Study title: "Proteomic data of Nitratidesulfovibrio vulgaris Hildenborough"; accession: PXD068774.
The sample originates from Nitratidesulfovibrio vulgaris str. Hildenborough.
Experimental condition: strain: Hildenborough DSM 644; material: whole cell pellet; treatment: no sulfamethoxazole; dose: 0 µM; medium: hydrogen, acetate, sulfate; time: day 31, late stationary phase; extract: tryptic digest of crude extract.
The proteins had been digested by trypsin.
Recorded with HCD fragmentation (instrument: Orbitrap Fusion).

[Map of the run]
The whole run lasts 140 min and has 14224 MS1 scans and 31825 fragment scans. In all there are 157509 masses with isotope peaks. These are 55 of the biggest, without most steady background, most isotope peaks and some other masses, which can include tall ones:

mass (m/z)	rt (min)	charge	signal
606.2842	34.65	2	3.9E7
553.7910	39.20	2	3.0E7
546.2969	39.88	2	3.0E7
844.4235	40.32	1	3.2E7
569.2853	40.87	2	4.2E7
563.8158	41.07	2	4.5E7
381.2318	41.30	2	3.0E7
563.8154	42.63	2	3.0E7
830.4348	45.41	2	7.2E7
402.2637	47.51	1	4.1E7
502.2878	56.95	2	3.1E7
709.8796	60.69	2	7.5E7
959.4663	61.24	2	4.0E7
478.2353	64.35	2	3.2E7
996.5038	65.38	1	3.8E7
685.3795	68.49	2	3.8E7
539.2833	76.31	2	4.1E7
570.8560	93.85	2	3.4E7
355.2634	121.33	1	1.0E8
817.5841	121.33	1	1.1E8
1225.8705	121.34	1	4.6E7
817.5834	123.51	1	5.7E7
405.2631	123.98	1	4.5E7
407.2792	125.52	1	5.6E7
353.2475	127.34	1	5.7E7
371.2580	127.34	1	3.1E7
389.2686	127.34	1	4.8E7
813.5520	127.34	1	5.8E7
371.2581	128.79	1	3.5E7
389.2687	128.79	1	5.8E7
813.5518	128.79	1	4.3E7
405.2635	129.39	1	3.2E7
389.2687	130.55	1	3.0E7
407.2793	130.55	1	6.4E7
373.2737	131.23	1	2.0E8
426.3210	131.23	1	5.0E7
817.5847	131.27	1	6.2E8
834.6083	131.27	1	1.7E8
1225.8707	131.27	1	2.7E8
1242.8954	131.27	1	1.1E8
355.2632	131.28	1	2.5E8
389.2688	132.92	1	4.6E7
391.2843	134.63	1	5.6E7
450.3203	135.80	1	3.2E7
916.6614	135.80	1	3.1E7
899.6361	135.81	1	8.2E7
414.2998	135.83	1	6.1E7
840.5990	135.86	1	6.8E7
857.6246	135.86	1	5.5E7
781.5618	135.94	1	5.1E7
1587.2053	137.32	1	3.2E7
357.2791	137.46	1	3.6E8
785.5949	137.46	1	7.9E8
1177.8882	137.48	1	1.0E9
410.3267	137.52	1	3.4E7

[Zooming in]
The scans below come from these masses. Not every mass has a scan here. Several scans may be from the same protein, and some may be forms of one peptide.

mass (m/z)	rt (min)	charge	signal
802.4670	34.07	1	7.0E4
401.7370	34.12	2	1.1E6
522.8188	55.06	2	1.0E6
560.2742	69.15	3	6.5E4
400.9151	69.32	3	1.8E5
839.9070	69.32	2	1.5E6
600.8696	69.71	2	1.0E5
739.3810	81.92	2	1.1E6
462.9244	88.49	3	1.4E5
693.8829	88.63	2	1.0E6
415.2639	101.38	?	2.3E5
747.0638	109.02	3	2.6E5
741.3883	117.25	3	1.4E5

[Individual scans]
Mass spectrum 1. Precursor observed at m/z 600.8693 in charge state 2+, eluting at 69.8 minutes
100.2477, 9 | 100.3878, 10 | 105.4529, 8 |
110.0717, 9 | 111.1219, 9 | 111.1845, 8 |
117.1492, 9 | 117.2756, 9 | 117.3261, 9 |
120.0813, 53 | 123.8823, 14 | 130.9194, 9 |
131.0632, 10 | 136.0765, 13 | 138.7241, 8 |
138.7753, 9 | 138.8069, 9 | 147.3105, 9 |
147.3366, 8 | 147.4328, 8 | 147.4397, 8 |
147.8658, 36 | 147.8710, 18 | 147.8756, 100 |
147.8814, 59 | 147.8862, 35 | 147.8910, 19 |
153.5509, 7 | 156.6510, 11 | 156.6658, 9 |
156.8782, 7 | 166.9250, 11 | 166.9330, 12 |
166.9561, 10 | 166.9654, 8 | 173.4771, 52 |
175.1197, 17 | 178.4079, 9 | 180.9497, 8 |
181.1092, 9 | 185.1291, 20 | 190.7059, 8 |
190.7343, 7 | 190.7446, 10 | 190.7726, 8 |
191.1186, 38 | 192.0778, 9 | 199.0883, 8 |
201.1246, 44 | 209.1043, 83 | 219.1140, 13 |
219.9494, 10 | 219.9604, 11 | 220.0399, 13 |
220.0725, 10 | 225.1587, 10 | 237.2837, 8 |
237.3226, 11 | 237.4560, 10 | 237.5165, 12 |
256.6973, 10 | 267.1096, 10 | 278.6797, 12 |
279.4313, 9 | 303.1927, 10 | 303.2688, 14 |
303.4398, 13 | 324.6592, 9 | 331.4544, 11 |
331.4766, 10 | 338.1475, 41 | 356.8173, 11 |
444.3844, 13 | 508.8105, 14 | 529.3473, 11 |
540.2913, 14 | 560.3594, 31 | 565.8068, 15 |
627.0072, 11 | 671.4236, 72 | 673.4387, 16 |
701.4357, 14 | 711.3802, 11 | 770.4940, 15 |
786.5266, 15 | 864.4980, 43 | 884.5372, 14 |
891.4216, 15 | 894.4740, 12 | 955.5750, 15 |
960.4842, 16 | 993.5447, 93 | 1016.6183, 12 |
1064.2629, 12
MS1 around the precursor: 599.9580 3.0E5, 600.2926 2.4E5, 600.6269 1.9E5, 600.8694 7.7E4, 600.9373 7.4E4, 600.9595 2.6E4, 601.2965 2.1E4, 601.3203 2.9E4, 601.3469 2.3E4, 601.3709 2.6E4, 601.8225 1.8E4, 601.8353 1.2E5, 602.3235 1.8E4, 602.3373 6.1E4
Interpretation: IATELLGVTKR [90%]
Protein: ATP phosphoribosyltransferase (hisG, P62364)
Peak assignments: 560.3594 = y5, 185.1291 = b2, 175.1197 = y1, 673.4387 = y6, 786.5266 = y7, 508.8105 = y9^2, 1016.6183 = y9
Probable co-eluting peptide: AHEYASILAAR/2 at m/z 601.32, with 209.1043 = b2, 338.1475 = b3, 701.4357 = y7, 864.4980 = y8, 993.5447 = y9

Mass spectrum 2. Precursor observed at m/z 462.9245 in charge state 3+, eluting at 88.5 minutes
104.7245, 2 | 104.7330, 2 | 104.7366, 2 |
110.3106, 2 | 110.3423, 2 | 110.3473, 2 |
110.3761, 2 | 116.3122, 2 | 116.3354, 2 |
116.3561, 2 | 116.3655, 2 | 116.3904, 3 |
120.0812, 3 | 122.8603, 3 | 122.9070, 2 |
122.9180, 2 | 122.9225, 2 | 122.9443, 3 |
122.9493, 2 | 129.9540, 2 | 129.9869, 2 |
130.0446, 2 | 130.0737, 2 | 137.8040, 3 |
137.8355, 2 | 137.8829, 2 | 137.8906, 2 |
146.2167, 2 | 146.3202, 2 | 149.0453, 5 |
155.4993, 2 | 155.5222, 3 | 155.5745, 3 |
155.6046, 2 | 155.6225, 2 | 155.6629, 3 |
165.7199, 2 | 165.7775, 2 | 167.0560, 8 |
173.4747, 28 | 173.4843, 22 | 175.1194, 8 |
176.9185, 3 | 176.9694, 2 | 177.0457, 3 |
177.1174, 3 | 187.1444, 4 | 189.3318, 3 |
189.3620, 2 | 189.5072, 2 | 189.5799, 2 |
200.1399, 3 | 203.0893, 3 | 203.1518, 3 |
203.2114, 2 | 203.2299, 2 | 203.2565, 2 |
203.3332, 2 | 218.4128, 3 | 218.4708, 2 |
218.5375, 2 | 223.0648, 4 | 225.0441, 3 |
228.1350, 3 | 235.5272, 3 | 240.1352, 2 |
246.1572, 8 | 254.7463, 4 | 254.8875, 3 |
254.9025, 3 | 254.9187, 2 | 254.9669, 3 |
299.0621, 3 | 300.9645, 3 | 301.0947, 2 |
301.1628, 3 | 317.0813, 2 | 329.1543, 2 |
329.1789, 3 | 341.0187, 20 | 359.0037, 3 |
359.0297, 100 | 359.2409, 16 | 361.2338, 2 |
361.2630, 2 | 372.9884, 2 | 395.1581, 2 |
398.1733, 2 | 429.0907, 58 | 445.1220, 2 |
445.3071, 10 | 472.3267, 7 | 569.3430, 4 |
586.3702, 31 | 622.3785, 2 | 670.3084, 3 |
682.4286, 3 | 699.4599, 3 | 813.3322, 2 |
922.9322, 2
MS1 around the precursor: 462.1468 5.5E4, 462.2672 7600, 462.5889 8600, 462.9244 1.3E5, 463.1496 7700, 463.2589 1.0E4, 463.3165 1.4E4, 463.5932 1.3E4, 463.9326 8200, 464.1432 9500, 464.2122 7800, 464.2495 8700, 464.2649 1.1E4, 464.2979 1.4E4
Interpretation: GSLEEATINLLAR [99%]
Protein: ATP phosphoribosyltransferase (hisG, P62364)
Peak assignments: 586.3702 = y5, 359.2409 = y3, 246.1572 = y2, 175.1194 = y1, 472.3267 = y4, 569.3430 = y5-NH3, 699.4599 = y6, 670.3084 = b7-H2O, 682.4286 = y6-NH3, 240.1352 = b3-H2O

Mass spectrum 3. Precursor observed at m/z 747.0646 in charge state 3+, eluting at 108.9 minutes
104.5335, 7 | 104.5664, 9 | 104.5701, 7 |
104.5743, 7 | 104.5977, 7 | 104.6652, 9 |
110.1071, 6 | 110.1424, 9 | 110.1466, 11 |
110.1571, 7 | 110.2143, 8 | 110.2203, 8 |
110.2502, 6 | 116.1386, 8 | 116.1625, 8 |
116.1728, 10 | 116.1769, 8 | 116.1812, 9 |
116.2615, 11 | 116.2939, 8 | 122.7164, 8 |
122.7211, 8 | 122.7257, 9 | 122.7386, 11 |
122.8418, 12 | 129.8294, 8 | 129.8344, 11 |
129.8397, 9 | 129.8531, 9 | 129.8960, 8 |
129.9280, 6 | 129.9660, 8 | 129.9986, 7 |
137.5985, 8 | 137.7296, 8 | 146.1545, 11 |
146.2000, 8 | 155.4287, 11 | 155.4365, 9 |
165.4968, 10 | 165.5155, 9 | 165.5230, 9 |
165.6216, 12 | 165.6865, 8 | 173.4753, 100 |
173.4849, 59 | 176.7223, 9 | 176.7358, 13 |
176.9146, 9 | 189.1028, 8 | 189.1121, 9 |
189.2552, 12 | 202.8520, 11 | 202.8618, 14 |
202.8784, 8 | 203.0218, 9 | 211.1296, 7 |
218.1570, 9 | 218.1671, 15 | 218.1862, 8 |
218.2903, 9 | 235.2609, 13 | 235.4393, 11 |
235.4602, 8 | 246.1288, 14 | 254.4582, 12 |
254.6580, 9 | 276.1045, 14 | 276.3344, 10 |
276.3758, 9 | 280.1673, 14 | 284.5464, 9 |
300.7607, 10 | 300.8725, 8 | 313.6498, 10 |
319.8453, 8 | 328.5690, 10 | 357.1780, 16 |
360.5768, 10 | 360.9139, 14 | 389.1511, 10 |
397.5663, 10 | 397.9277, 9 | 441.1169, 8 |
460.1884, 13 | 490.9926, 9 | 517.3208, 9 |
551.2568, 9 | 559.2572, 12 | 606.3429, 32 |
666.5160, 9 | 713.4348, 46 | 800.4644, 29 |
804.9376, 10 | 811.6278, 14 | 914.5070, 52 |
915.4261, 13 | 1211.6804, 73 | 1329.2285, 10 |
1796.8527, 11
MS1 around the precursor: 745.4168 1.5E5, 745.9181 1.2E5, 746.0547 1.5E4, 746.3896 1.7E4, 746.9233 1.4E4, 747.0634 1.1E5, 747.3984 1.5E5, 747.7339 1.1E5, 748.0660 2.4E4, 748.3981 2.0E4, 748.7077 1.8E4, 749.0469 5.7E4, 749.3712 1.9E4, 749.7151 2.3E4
Interpretation: C[+57.0215]LDAVLDQLPSLNSPTVAGLR [90%]
Protein: ATP phosphoribosyltransferase (hisG, P62364)
Peak assignments: 1211.6804 = y12, 914.5070 = y9, 713.4348 = y7, 606.3429 = y12^2, 800.4644 = y8, 357.1780 = int LDQ, 246.1288 = a2, 460.1884 = b4, 915.4261 = b8, 559.2572 = b5, 389.1511 = b3

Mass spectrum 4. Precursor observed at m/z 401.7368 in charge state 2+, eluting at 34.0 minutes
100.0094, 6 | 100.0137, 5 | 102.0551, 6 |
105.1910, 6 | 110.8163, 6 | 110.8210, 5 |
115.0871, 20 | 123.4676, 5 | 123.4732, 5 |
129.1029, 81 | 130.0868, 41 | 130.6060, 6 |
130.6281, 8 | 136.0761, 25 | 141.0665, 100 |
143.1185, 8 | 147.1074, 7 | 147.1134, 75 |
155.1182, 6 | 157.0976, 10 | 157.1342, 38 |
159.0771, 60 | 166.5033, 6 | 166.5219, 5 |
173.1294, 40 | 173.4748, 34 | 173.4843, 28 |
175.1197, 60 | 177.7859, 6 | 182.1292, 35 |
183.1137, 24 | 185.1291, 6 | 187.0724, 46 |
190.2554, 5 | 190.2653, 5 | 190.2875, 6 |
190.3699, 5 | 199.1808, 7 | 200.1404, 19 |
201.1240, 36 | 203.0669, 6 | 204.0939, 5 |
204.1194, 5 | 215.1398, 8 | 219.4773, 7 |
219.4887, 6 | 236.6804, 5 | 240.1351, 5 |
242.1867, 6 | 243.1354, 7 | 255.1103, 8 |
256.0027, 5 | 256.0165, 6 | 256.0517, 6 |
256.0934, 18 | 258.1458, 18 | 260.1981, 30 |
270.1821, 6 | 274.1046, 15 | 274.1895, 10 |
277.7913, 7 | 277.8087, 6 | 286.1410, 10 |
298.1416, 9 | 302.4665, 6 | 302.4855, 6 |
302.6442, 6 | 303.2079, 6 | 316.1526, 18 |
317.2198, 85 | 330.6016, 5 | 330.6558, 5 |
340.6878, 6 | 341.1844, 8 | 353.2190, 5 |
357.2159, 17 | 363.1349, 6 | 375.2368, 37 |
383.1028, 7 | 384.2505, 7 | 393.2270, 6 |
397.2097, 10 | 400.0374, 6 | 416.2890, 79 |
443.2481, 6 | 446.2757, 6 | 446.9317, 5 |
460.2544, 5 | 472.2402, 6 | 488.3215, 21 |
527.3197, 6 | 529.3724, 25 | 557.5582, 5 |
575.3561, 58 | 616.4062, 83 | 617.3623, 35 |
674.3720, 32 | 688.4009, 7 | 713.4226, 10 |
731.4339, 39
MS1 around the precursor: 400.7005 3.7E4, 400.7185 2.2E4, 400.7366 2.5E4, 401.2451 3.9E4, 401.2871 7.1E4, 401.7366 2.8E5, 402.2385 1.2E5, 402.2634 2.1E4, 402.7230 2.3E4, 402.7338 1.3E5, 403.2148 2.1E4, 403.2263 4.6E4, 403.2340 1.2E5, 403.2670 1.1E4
Interpretation: ADSLVGLK [99%]
Protein: ATP phosphoribosyltransferase (hisG, P62364)
Peak assignments: 317.2198 = y3, 616.4062 = y6, 129.1029 = y1-H2O, 416.2890 = y4, 147.1134 = y1, 159.0771 = a2, 187.0724 = b2, 130.0868 = y1-NH3, 731.4339 = y7, 260.1981 = y2, 529.3724 = y5, 256.0934 = b3-H2O, 316.1526 = int DSL, 357.2159 = y7-H2O^2, 274.1046 = b3, 713.4226 = y7-H2O, 298.1416 = int DSL-H2O, 242.1867 = y2-H2O, 393.2270 = prec-NH3^2, 270.1821 = int LVG

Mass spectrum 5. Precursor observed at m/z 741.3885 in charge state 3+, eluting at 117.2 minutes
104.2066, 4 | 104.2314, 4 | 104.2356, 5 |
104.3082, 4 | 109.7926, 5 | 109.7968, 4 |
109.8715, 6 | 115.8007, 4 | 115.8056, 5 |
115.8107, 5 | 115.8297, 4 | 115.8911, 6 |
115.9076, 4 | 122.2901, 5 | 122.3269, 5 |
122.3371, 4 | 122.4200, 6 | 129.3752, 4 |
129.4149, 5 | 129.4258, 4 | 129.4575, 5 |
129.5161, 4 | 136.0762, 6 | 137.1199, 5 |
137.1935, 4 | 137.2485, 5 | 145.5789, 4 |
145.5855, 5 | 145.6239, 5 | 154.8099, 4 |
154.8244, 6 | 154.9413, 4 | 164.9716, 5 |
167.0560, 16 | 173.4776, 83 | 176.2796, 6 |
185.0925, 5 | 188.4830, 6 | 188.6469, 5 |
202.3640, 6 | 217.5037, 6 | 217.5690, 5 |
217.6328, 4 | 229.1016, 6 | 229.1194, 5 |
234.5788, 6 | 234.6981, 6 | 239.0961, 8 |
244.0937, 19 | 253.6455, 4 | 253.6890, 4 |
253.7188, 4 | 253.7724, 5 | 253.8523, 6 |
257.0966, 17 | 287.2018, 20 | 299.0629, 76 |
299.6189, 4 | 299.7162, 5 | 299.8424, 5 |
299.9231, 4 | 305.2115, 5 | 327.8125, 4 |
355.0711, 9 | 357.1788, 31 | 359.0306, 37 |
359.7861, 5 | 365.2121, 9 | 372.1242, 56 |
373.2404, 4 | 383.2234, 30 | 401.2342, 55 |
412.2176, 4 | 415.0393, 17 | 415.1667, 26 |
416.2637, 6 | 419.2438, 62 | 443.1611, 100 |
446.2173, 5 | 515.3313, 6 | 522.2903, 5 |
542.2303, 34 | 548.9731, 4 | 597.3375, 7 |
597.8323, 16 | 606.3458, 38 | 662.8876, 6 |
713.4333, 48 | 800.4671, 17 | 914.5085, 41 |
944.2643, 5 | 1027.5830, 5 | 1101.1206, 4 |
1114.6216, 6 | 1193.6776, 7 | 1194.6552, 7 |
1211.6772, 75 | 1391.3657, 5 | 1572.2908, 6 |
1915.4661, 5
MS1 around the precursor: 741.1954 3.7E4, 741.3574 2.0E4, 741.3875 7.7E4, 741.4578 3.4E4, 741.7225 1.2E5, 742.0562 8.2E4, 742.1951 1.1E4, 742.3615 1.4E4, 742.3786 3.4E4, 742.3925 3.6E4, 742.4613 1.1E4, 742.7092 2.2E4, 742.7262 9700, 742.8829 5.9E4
Compared with scan 3, this peptide measures about 17.03 Da lighter. Shared peaks include that scan's y7, y8, y9, y12 and y12^2. Shifted by that mass: that scan's b3 to 372.1242, b4 to 443.1611, b5 to 542.2303.
Interpretation: C[+39.9949]LDAVLDQLPSLNSPTVAGLR [75%] / anything else [25%]
Protein: ATP phosphoribosyltransferase (hisG, P62364), if the peptide is right
Peak assignments: 443.1611 = b4, 1211.6772 = y12, 372.1242 = b3, 713.4333 = y7, 914.5085 = y9, 606.3458 = y12^2, 542.2303 = b5, 357.1788 = int LDQ, 415.1667 = a4, 800.4671 = y8, 257.0966 = b2, 597.8323 = y12-NH3^2, 1193.6776 = y12-H2O, 597.3375 = y12-H2O^2, 1194.6552 = y12-NH3, 1114.6216 = y11, 515.3313 = y5, 416.2637 = y4, 662.8876 = y13^2, 229.1016 = a2, 412.2176 = int PSLN

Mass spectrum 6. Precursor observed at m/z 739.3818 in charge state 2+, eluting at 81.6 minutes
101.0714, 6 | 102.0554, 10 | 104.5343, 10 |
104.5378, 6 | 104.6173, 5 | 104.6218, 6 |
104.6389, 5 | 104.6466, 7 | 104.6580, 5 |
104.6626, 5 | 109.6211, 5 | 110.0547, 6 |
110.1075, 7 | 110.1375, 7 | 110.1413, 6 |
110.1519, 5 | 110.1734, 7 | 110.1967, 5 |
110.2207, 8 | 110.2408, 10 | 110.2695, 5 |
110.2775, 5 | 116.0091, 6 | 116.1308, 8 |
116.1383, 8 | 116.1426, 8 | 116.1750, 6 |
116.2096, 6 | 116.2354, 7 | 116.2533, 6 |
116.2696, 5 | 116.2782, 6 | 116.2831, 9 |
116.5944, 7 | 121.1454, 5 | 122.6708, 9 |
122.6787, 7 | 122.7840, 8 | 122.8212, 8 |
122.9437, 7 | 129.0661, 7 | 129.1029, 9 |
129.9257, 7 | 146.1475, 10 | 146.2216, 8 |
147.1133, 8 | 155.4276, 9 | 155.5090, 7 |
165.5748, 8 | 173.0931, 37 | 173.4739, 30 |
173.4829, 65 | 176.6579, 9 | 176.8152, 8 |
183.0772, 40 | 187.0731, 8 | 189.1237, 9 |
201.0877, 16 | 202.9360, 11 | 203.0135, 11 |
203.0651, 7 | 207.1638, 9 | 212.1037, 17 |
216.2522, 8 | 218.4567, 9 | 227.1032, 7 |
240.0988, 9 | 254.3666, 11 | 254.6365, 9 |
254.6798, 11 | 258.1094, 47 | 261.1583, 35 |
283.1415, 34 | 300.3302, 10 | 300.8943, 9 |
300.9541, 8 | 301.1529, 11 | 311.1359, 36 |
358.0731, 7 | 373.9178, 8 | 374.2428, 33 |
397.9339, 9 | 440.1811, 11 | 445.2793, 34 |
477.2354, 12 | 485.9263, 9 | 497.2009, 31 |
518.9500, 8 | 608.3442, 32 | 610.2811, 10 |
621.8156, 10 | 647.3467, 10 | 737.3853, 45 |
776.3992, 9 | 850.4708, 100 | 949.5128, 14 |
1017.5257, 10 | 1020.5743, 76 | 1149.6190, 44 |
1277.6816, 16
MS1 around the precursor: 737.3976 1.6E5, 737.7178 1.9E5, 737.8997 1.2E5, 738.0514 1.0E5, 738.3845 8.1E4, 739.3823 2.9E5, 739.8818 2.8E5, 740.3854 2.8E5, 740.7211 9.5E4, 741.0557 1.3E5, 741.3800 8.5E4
Interpretation: EAGAEGIIEYALNK [99%]
Protein: ATP phosphoribosyltransferase (hisG, P62364)
Peak assignments: 850.4708 = y7, 1020.5743 = y9, 258.1094 = b3, 737.3853 = y6, 1149.6190 = y10, 183.0772 = b2-H2O, 173.0931 = a2, 311.1359 = b4-H2O, 261.1583 = y2, 445.2793 = y4, 374.2428 = y3, 608.3442 = y5, 497.2009 = b6-H2O, 201.0877 = b2, 1277.6816 = y12, 477.2354 = int IEYA, 440.1811 = b5-H2O, 102.0554 = a1, 610.2811 = b7-H2O, 129.1029 = y1-H2O, 240.0988 = b3-H2O, 147.1133 = y1, 187.0731 = int EG, 129.0661 = int AG, 101.0714 = int AG-CO

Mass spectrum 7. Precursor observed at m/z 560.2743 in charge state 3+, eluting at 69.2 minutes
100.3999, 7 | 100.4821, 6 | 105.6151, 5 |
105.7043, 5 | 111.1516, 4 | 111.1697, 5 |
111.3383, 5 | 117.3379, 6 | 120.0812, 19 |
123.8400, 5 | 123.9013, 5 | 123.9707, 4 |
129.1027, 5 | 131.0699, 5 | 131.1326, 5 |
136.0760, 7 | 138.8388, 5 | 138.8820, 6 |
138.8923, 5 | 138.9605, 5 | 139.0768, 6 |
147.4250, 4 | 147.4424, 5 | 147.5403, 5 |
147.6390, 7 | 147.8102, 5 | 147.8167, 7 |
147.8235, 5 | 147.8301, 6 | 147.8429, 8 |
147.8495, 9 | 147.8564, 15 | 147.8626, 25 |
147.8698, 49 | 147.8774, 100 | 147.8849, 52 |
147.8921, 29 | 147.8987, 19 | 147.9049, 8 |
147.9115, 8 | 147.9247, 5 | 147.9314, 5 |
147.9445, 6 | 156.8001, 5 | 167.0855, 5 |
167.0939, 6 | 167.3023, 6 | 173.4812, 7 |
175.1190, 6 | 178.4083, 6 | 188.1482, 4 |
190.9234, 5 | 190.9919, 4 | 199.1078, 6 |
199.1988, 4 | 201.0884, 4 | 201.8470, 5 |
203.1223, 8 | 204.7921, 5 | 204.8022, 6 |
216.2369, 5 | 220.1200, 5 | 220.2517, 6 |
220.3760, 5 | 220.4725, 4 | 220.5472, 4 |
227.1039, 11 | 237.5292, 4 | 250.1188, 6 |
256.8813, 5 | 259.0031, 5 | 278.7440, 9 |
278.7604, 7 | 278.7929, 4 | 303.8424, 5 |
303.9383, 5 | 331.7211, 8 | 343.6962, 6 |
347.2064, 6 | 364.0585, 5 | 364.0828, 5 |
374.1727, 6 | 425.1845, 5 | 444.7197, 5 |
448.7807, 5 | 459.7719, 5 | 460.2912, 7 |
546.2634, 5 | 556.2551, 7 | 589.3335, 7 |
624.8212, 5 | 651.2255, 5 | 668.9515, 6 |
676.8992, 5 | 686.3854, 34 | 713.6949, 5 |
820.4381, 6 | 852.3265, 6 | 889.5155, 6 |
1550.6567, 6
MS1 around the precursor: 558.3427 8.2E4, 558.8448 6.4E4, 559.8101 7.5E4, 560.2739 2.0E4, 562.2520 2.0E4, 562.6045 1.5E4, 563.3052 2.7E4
Interpretation: NYFPEINDPELTAR [90%]
Protein: ATP phosphoribosyltransferase (hisG, P62364)
Peak assignments: 686.3854 = y6, 120.0812 = immonium F, 460.2912 = y4, 589.3335 = y5, 136.0760 = immonium Y, 250.1188 = a2, 343.6962 = y6^2, 347.2064 = y3, 175.1190 = y1, 425.1845 = b3

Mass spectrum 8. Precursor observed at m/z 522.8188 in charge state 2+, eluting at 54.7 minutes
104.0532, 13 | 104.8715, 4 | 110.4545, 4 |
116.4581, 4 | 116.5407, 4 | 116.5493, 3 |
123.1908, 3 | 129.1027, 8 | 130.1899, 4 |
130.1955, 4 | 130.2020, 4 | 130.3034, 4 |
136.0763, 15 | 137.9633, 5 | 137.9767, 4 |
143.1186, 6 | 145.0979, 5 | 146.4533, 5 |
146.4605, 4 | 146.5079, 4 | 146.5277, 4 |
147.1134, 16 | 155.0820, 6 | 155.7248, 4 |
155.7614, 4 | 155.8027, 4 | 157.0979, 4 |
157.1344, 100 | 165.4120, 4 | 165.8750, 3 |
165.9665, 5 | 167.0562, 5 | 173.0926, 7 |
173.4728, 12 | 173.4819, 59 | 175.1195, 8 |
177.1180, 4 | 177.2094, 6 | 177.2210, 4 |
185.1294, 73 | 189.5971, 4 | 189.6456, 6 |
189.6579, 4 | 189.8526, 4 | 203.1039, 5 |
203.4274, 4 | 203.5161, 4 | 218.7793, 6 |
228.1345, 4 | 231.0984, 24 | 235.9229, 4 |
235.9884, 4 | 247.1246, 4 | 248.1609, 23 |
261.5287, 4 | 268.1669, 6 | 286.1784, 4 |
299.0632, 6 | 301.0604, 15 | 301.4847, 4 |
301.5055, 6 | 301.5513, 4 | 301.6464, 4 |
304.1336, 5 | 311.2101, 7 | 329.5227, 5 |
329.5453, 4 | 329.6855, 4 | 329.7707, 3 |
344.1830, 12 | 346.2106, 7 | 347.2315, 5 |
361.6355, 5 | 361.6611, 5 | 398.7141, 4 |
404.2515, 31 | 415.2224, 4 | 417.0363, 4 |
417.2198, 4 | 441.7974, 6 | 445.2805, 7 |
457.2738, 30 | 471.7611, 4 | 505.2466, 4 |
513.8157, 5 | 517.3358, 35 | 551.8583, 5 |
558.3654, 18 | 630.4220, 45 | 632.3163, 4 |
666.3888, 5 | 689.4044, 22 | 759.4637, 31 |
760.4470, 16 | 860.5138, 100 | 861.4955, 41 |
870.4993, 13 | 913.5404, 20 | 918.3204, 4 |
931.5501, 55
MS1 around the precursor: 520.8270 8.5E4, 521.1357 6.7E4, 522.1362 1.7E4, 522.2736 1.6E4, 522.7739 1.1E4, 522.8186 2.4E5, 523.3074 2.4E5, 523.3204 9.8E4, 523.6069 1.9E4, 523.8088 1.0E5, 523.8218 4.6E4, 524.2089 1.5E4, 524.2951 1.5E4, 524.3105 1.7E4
Against scan 1, this peptide measures about 156.10 Da lighter. The peaks in common include scan 1's b2. Shifted by that mass: that scan's y5 to 404.2515 (y4 here), y6 to 517.3358 (y5 here), y7 to 630.4220 (y6 here), y9 to 860.5138 (y8 here).
Interpretation: IATELLGVTK [99%]
Protein: ATP phosphoribosyltransferase (hisG, P62364)
Peak assignments: 157.1344 = a2, 860.5138 = y8, 185.1294 = b2, 931.5501 = y9, 630.4220 = y6, 517.3358 = y5, 404.2515 = y4, 759.4637 = y7, 457.2738 = y9-H2O^2, 231.0984 = int TE, 248.1609 = y2, 913.5404 = y9-H2O, 147.1134 = y1, 344.1830 = int TEL, 129.1027 = y1-H2O, 173.0926 = int AT, 268.1669 = b3-H2O, 155.0820 = int AT-H2O, 145.0979 = int AT-CO, 203.1039 = int TE-CO, 513.8157 = prec-H2O^2, 347.2315 = y3, 286.1784 = b3, 157.0979 = int GV, 415.2224 = b4
Probable co-eluting peptide: ALTAMLVQAK/2 at m/z 523.31, with 346.2106 = y3, 445.2805 = y4, 558.3654 = y5, 689.4044 = y6, 760.4470 = y7, 861.4955 = y8

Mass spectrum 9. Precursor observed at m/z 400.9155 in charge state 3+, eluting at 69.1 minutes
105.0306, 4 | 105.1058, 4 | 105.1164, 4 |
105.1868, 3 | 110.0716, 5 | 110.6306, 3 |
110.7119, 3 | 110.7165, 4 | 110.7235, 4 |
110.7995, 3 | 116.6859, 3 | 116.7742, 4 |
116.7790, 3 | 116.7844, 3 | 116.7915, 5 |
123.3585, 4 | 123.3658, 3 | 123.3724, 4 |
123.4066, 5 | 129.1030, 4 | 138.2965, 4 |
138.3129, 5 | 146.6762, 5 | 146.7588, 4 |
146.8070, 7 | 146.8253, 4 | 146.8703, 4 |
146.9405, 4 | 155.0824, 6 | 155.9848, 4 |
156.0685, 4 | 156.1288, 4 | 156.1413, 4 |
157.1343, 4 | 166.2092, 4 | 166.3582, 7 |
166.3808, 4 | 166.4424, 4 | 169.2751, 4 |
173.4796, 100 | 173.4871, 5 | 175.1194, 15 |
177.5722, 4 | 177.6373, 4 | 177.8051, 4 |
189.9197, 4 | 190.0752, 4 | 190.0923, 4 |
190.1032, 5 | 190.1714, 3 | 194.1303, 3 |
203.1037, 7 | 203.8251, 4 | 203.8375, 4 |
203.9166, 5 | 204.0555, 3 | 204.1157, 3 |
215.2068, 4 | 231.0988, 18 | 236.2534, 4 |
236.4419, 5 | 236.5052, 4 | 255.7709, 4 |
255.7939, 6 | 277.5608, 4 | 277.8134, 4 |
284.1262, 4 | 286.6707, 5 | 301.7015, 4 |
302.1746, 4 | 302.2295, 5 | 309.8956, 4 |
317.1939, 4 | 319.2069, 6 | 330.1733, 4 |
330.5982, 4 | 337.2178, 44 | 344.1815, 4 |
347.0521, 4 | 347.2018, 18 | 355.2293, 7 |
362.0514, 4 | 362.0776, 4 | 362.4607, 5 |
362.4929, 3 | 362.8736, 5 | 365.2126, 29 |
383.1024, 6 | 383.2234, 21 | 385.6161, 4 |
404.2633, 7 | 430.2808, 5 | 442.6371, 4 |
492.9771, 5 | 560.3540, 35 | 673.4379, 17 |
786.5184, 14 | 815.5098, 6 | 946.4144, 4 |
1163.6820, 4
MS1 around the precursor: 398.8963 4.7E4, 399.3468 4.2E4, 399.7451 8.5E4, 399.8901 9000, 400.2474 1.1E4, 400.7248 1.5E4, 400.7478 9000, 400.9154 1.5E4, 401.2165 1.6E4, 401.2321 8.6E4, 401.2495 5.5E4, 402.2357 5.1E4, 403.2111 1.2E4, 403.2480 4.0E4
The same neutral mass as scan 1, in a different charge state. Shared peaks include scan 1's y1, y5, y6 and y7.
Interpretation: IATELLGVTKR [99%]
Protein: ATP phosphoribosyltransferase (hisG, P62364)
Peak assignments: 560.3540 = y5, 673.4379 = y6, 175.1194 = y1, 786.5184 = y7, 404.2633 = y3, 157.1343 = a2

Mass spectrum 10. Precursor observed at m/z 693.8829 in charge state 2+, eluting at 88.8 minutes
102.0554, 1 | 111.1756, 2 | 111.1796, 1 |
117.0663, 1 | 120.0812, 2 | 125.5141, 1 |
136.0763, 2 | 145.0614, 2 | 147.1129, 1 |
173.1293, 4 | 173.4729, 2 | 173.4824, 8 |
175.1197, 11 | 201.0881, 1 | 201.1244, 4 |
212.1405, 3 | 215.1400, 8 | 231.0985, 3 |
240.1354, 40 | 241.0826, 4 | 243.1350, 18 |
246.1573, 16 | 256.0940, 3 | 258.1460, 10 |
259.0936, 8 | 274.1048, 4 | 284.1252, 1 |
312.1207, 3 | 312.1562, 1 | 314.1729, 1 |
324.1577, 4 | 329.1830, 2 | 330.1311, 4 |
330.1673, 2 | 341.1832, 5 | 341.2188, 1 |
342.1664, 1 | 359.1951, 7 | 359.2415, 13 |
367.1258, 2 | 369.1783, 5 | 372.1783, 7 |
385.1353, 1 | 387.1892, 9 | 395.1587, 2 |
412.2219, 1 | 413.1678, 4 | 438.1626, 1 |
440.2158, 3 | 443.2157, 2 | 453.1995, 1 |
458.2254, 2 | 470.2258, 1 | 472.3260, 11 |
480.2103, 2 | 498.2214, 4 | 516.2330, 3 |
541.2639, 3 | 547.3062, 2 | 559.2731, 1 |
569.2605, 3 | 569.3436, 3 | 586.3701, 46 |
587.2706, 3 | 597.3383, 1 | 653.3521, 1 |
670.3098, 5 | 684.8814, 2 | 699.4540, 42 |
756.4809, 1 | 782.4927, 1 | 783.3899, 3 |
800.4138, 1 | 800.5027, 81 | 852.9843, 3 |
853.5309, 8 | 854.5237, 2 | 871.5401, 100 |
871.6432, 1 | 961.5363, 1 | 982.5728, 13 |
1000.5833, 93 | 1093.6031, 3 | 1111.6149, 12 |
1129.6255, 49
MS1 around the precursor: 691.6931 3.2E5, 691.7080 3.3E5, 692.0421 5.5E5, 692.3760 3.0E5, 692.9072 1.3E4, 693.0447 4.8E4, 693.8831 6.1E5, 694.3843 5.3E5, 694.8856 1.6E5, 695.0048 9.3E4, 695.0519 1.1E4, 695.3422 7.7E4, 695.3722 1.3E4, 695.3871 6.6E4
Same neutral mass as scan 2, in a different charge state and at about the same time. The peaks in common include that scan's y1, y2, y3, y4, y5 and y6.
Interpretation: GSLEEATINLLAR [99%]
Protein: ATP phosphoribosyltransferase (hisG, P62364)
Peak assignments: 871.5401 = y8, 1000.5833 = y9, 800.5027 = y7, 1129.6255 = y10, 586.3701 = y5, 699.4540 = y6, 240.1354 = b3-H2O, 243.1350 = int LE, 246.1573 = y2, 359.2415 = y3, 982.5728 = y9-H2O, 1111.6149 = y10-H2O, 175.1197 = y1, 472.3260 = y4, 258.1460 = b3, 387.1892 = b4, 259.0936 = int EE, 215.1400 = int TI, 853.5309 = y8-H2O, 359.1951 = a4, 372.1783 = int LEE, 369.1783 = b4-H2O, 670.3098 = b7-H2O, 498.2214 = b5-H2O, 241.0826 = int EE-H2O, 173.1293 = int SL-CO, 330.1311 = int EEA, 201.1244 = int SL, 312.1207 = int EEA-H2O, 569.2605 = b6-H2O, 516.2330 = b5, 783.3899 = b8-H2O, 569.3436 = y5-NH3, 587.2706 = b6, 231.0985 = int EE-CO, 330.1673 = int SLE, 684.8814 = prec-H2O^2, 443.2157 = int LEEA, 329.1830 = int TIN, 145.0614 = b2, 102.0554 = immonium E, 117.0663 = a2, 782.4927 = y7-H2O, 312.1562 = int SLE-H2O, 341.2188 = int INL, 201.0881 = int EA, 559.2731 = a6

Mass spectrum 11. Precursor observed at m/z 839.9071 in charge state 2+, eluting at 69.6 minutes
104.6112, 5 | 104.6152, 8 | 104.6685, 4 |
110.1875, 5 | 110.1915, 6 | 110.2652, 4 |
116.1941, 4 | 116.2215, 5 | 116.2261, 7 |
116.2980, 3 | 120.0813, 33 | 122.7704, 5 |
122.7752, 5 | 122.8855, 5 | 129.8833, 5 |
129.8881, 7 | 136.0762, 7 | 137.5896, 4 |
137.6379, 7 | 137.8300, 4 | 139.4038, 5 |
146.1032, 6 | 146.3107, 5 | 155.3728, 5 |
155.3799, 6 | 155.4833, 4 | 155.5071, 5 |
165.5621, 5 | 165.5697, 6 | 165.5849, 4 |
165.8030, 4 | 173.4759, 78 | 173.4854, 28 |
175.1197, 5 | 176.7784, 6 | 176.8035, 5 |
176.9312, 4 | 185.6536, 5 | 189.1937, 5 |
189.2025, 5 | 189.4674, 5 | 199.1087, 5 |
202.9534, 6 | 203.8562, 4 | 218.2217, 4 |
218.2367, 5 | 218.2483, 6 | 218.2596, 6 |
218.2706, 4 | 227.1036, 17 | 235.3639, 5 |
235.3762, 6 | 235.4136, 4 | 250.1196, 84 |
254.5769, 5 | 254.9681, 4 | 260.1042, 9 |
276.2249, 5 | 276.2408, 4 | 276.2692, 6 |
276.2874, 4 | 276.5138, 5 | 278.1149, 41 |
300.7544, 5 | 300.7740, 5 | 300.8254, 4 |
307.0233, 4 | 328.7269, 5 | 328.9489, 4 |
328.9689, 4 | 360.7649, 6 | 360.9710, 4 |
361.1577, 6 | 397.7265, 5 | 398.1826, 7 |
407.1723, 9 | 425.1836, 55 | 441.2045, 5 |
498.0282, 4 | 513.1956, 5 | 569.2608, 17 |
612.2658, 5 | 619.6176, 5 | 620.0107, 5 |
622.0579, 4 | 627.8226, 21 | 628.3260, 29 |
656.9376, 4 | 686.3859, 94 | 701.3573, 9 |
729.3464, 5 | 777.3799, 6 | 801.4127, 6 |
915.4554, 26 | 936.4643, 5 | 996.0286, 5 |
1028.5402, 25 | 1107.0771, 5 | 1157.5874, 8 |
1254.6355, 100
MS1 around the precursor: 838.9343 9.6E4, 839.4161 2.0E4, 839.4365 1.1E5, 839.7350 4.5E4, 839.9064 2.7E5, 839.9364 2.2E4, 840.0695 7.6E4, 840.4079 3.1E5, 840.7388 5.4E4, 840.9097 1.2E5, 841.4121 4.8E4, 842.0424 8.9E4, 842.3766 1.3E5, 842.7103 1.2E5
The same neutral mass as scan 7, in a different charge state and at about the same time. Shared peaks include that scan's b3, y1 and y6.
Interpretation: NYFPEINDPELTAR [99%]
Protein: ATP phosphoribosyltransferase (hisG, P62364)
Peak assignments: 1254.6355 = y11, 686.3859 = y6, 250.1196 = a2, 425.1836 = b3, 278.1149 = b2, 120.0813 = immonium F, 628.3260 = y11^2 M+1, 915.4554 = y8, 1028.5402 = y9, 627.8226 = y11^2, 569.2608 = int PEIND, 227.1036 = int PE, 701.3573 = y12^2, 260.1042 = b2-H2O, 407.1723 = b3-H2O, 1157.5874 = y10, 136.0762 = immonium Y, 801.4127 = y7, 199.1087 = int PE-CO, 175.1197 = y1

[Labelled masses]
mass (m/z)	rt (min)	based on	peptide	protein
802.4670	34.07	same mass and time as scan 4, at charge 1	ADSLVGLK	hisG
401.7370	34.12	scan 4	ADSLVGLK	hisG
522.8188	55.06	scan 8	IATELLGVTK	hisG
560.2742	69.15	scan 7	NYFPEINDPELTAR	hisG
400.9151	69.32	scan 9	IATELLGVTKR	hisG
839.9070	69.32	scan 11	NYFPEINDPELTAR	hisG
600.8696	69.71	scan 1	IATELLGVTKR	hisG
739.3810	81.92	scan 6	EAGAEGIIEYALNK	hisG
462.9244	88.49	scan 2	GSLEEATINLLAR	hisG
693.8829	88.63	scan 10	GSLEEATINLLAR	hisG
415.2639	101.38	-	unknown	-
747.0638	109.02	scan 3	C[+57.0215]LDAVLDQLPSLNSPTVAGLR	hisG
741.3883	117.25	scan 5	C[+39.9949]LDAVLDQLPSLNSPTVAGLR (uncertain)	hisG, if the peptide is right

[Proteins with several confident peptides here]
- Scans 1, 2, 3, 4, 6, 7, 8, 9, 10 and 11: 7 peptides of ATP phosphoribosyltransferase (hisG, P62364). These scans cover residues 14-26, 37-50, 122-132, 219-226, 233-253 and 278-291 of its 293 residues. Scan 5 may belong here too.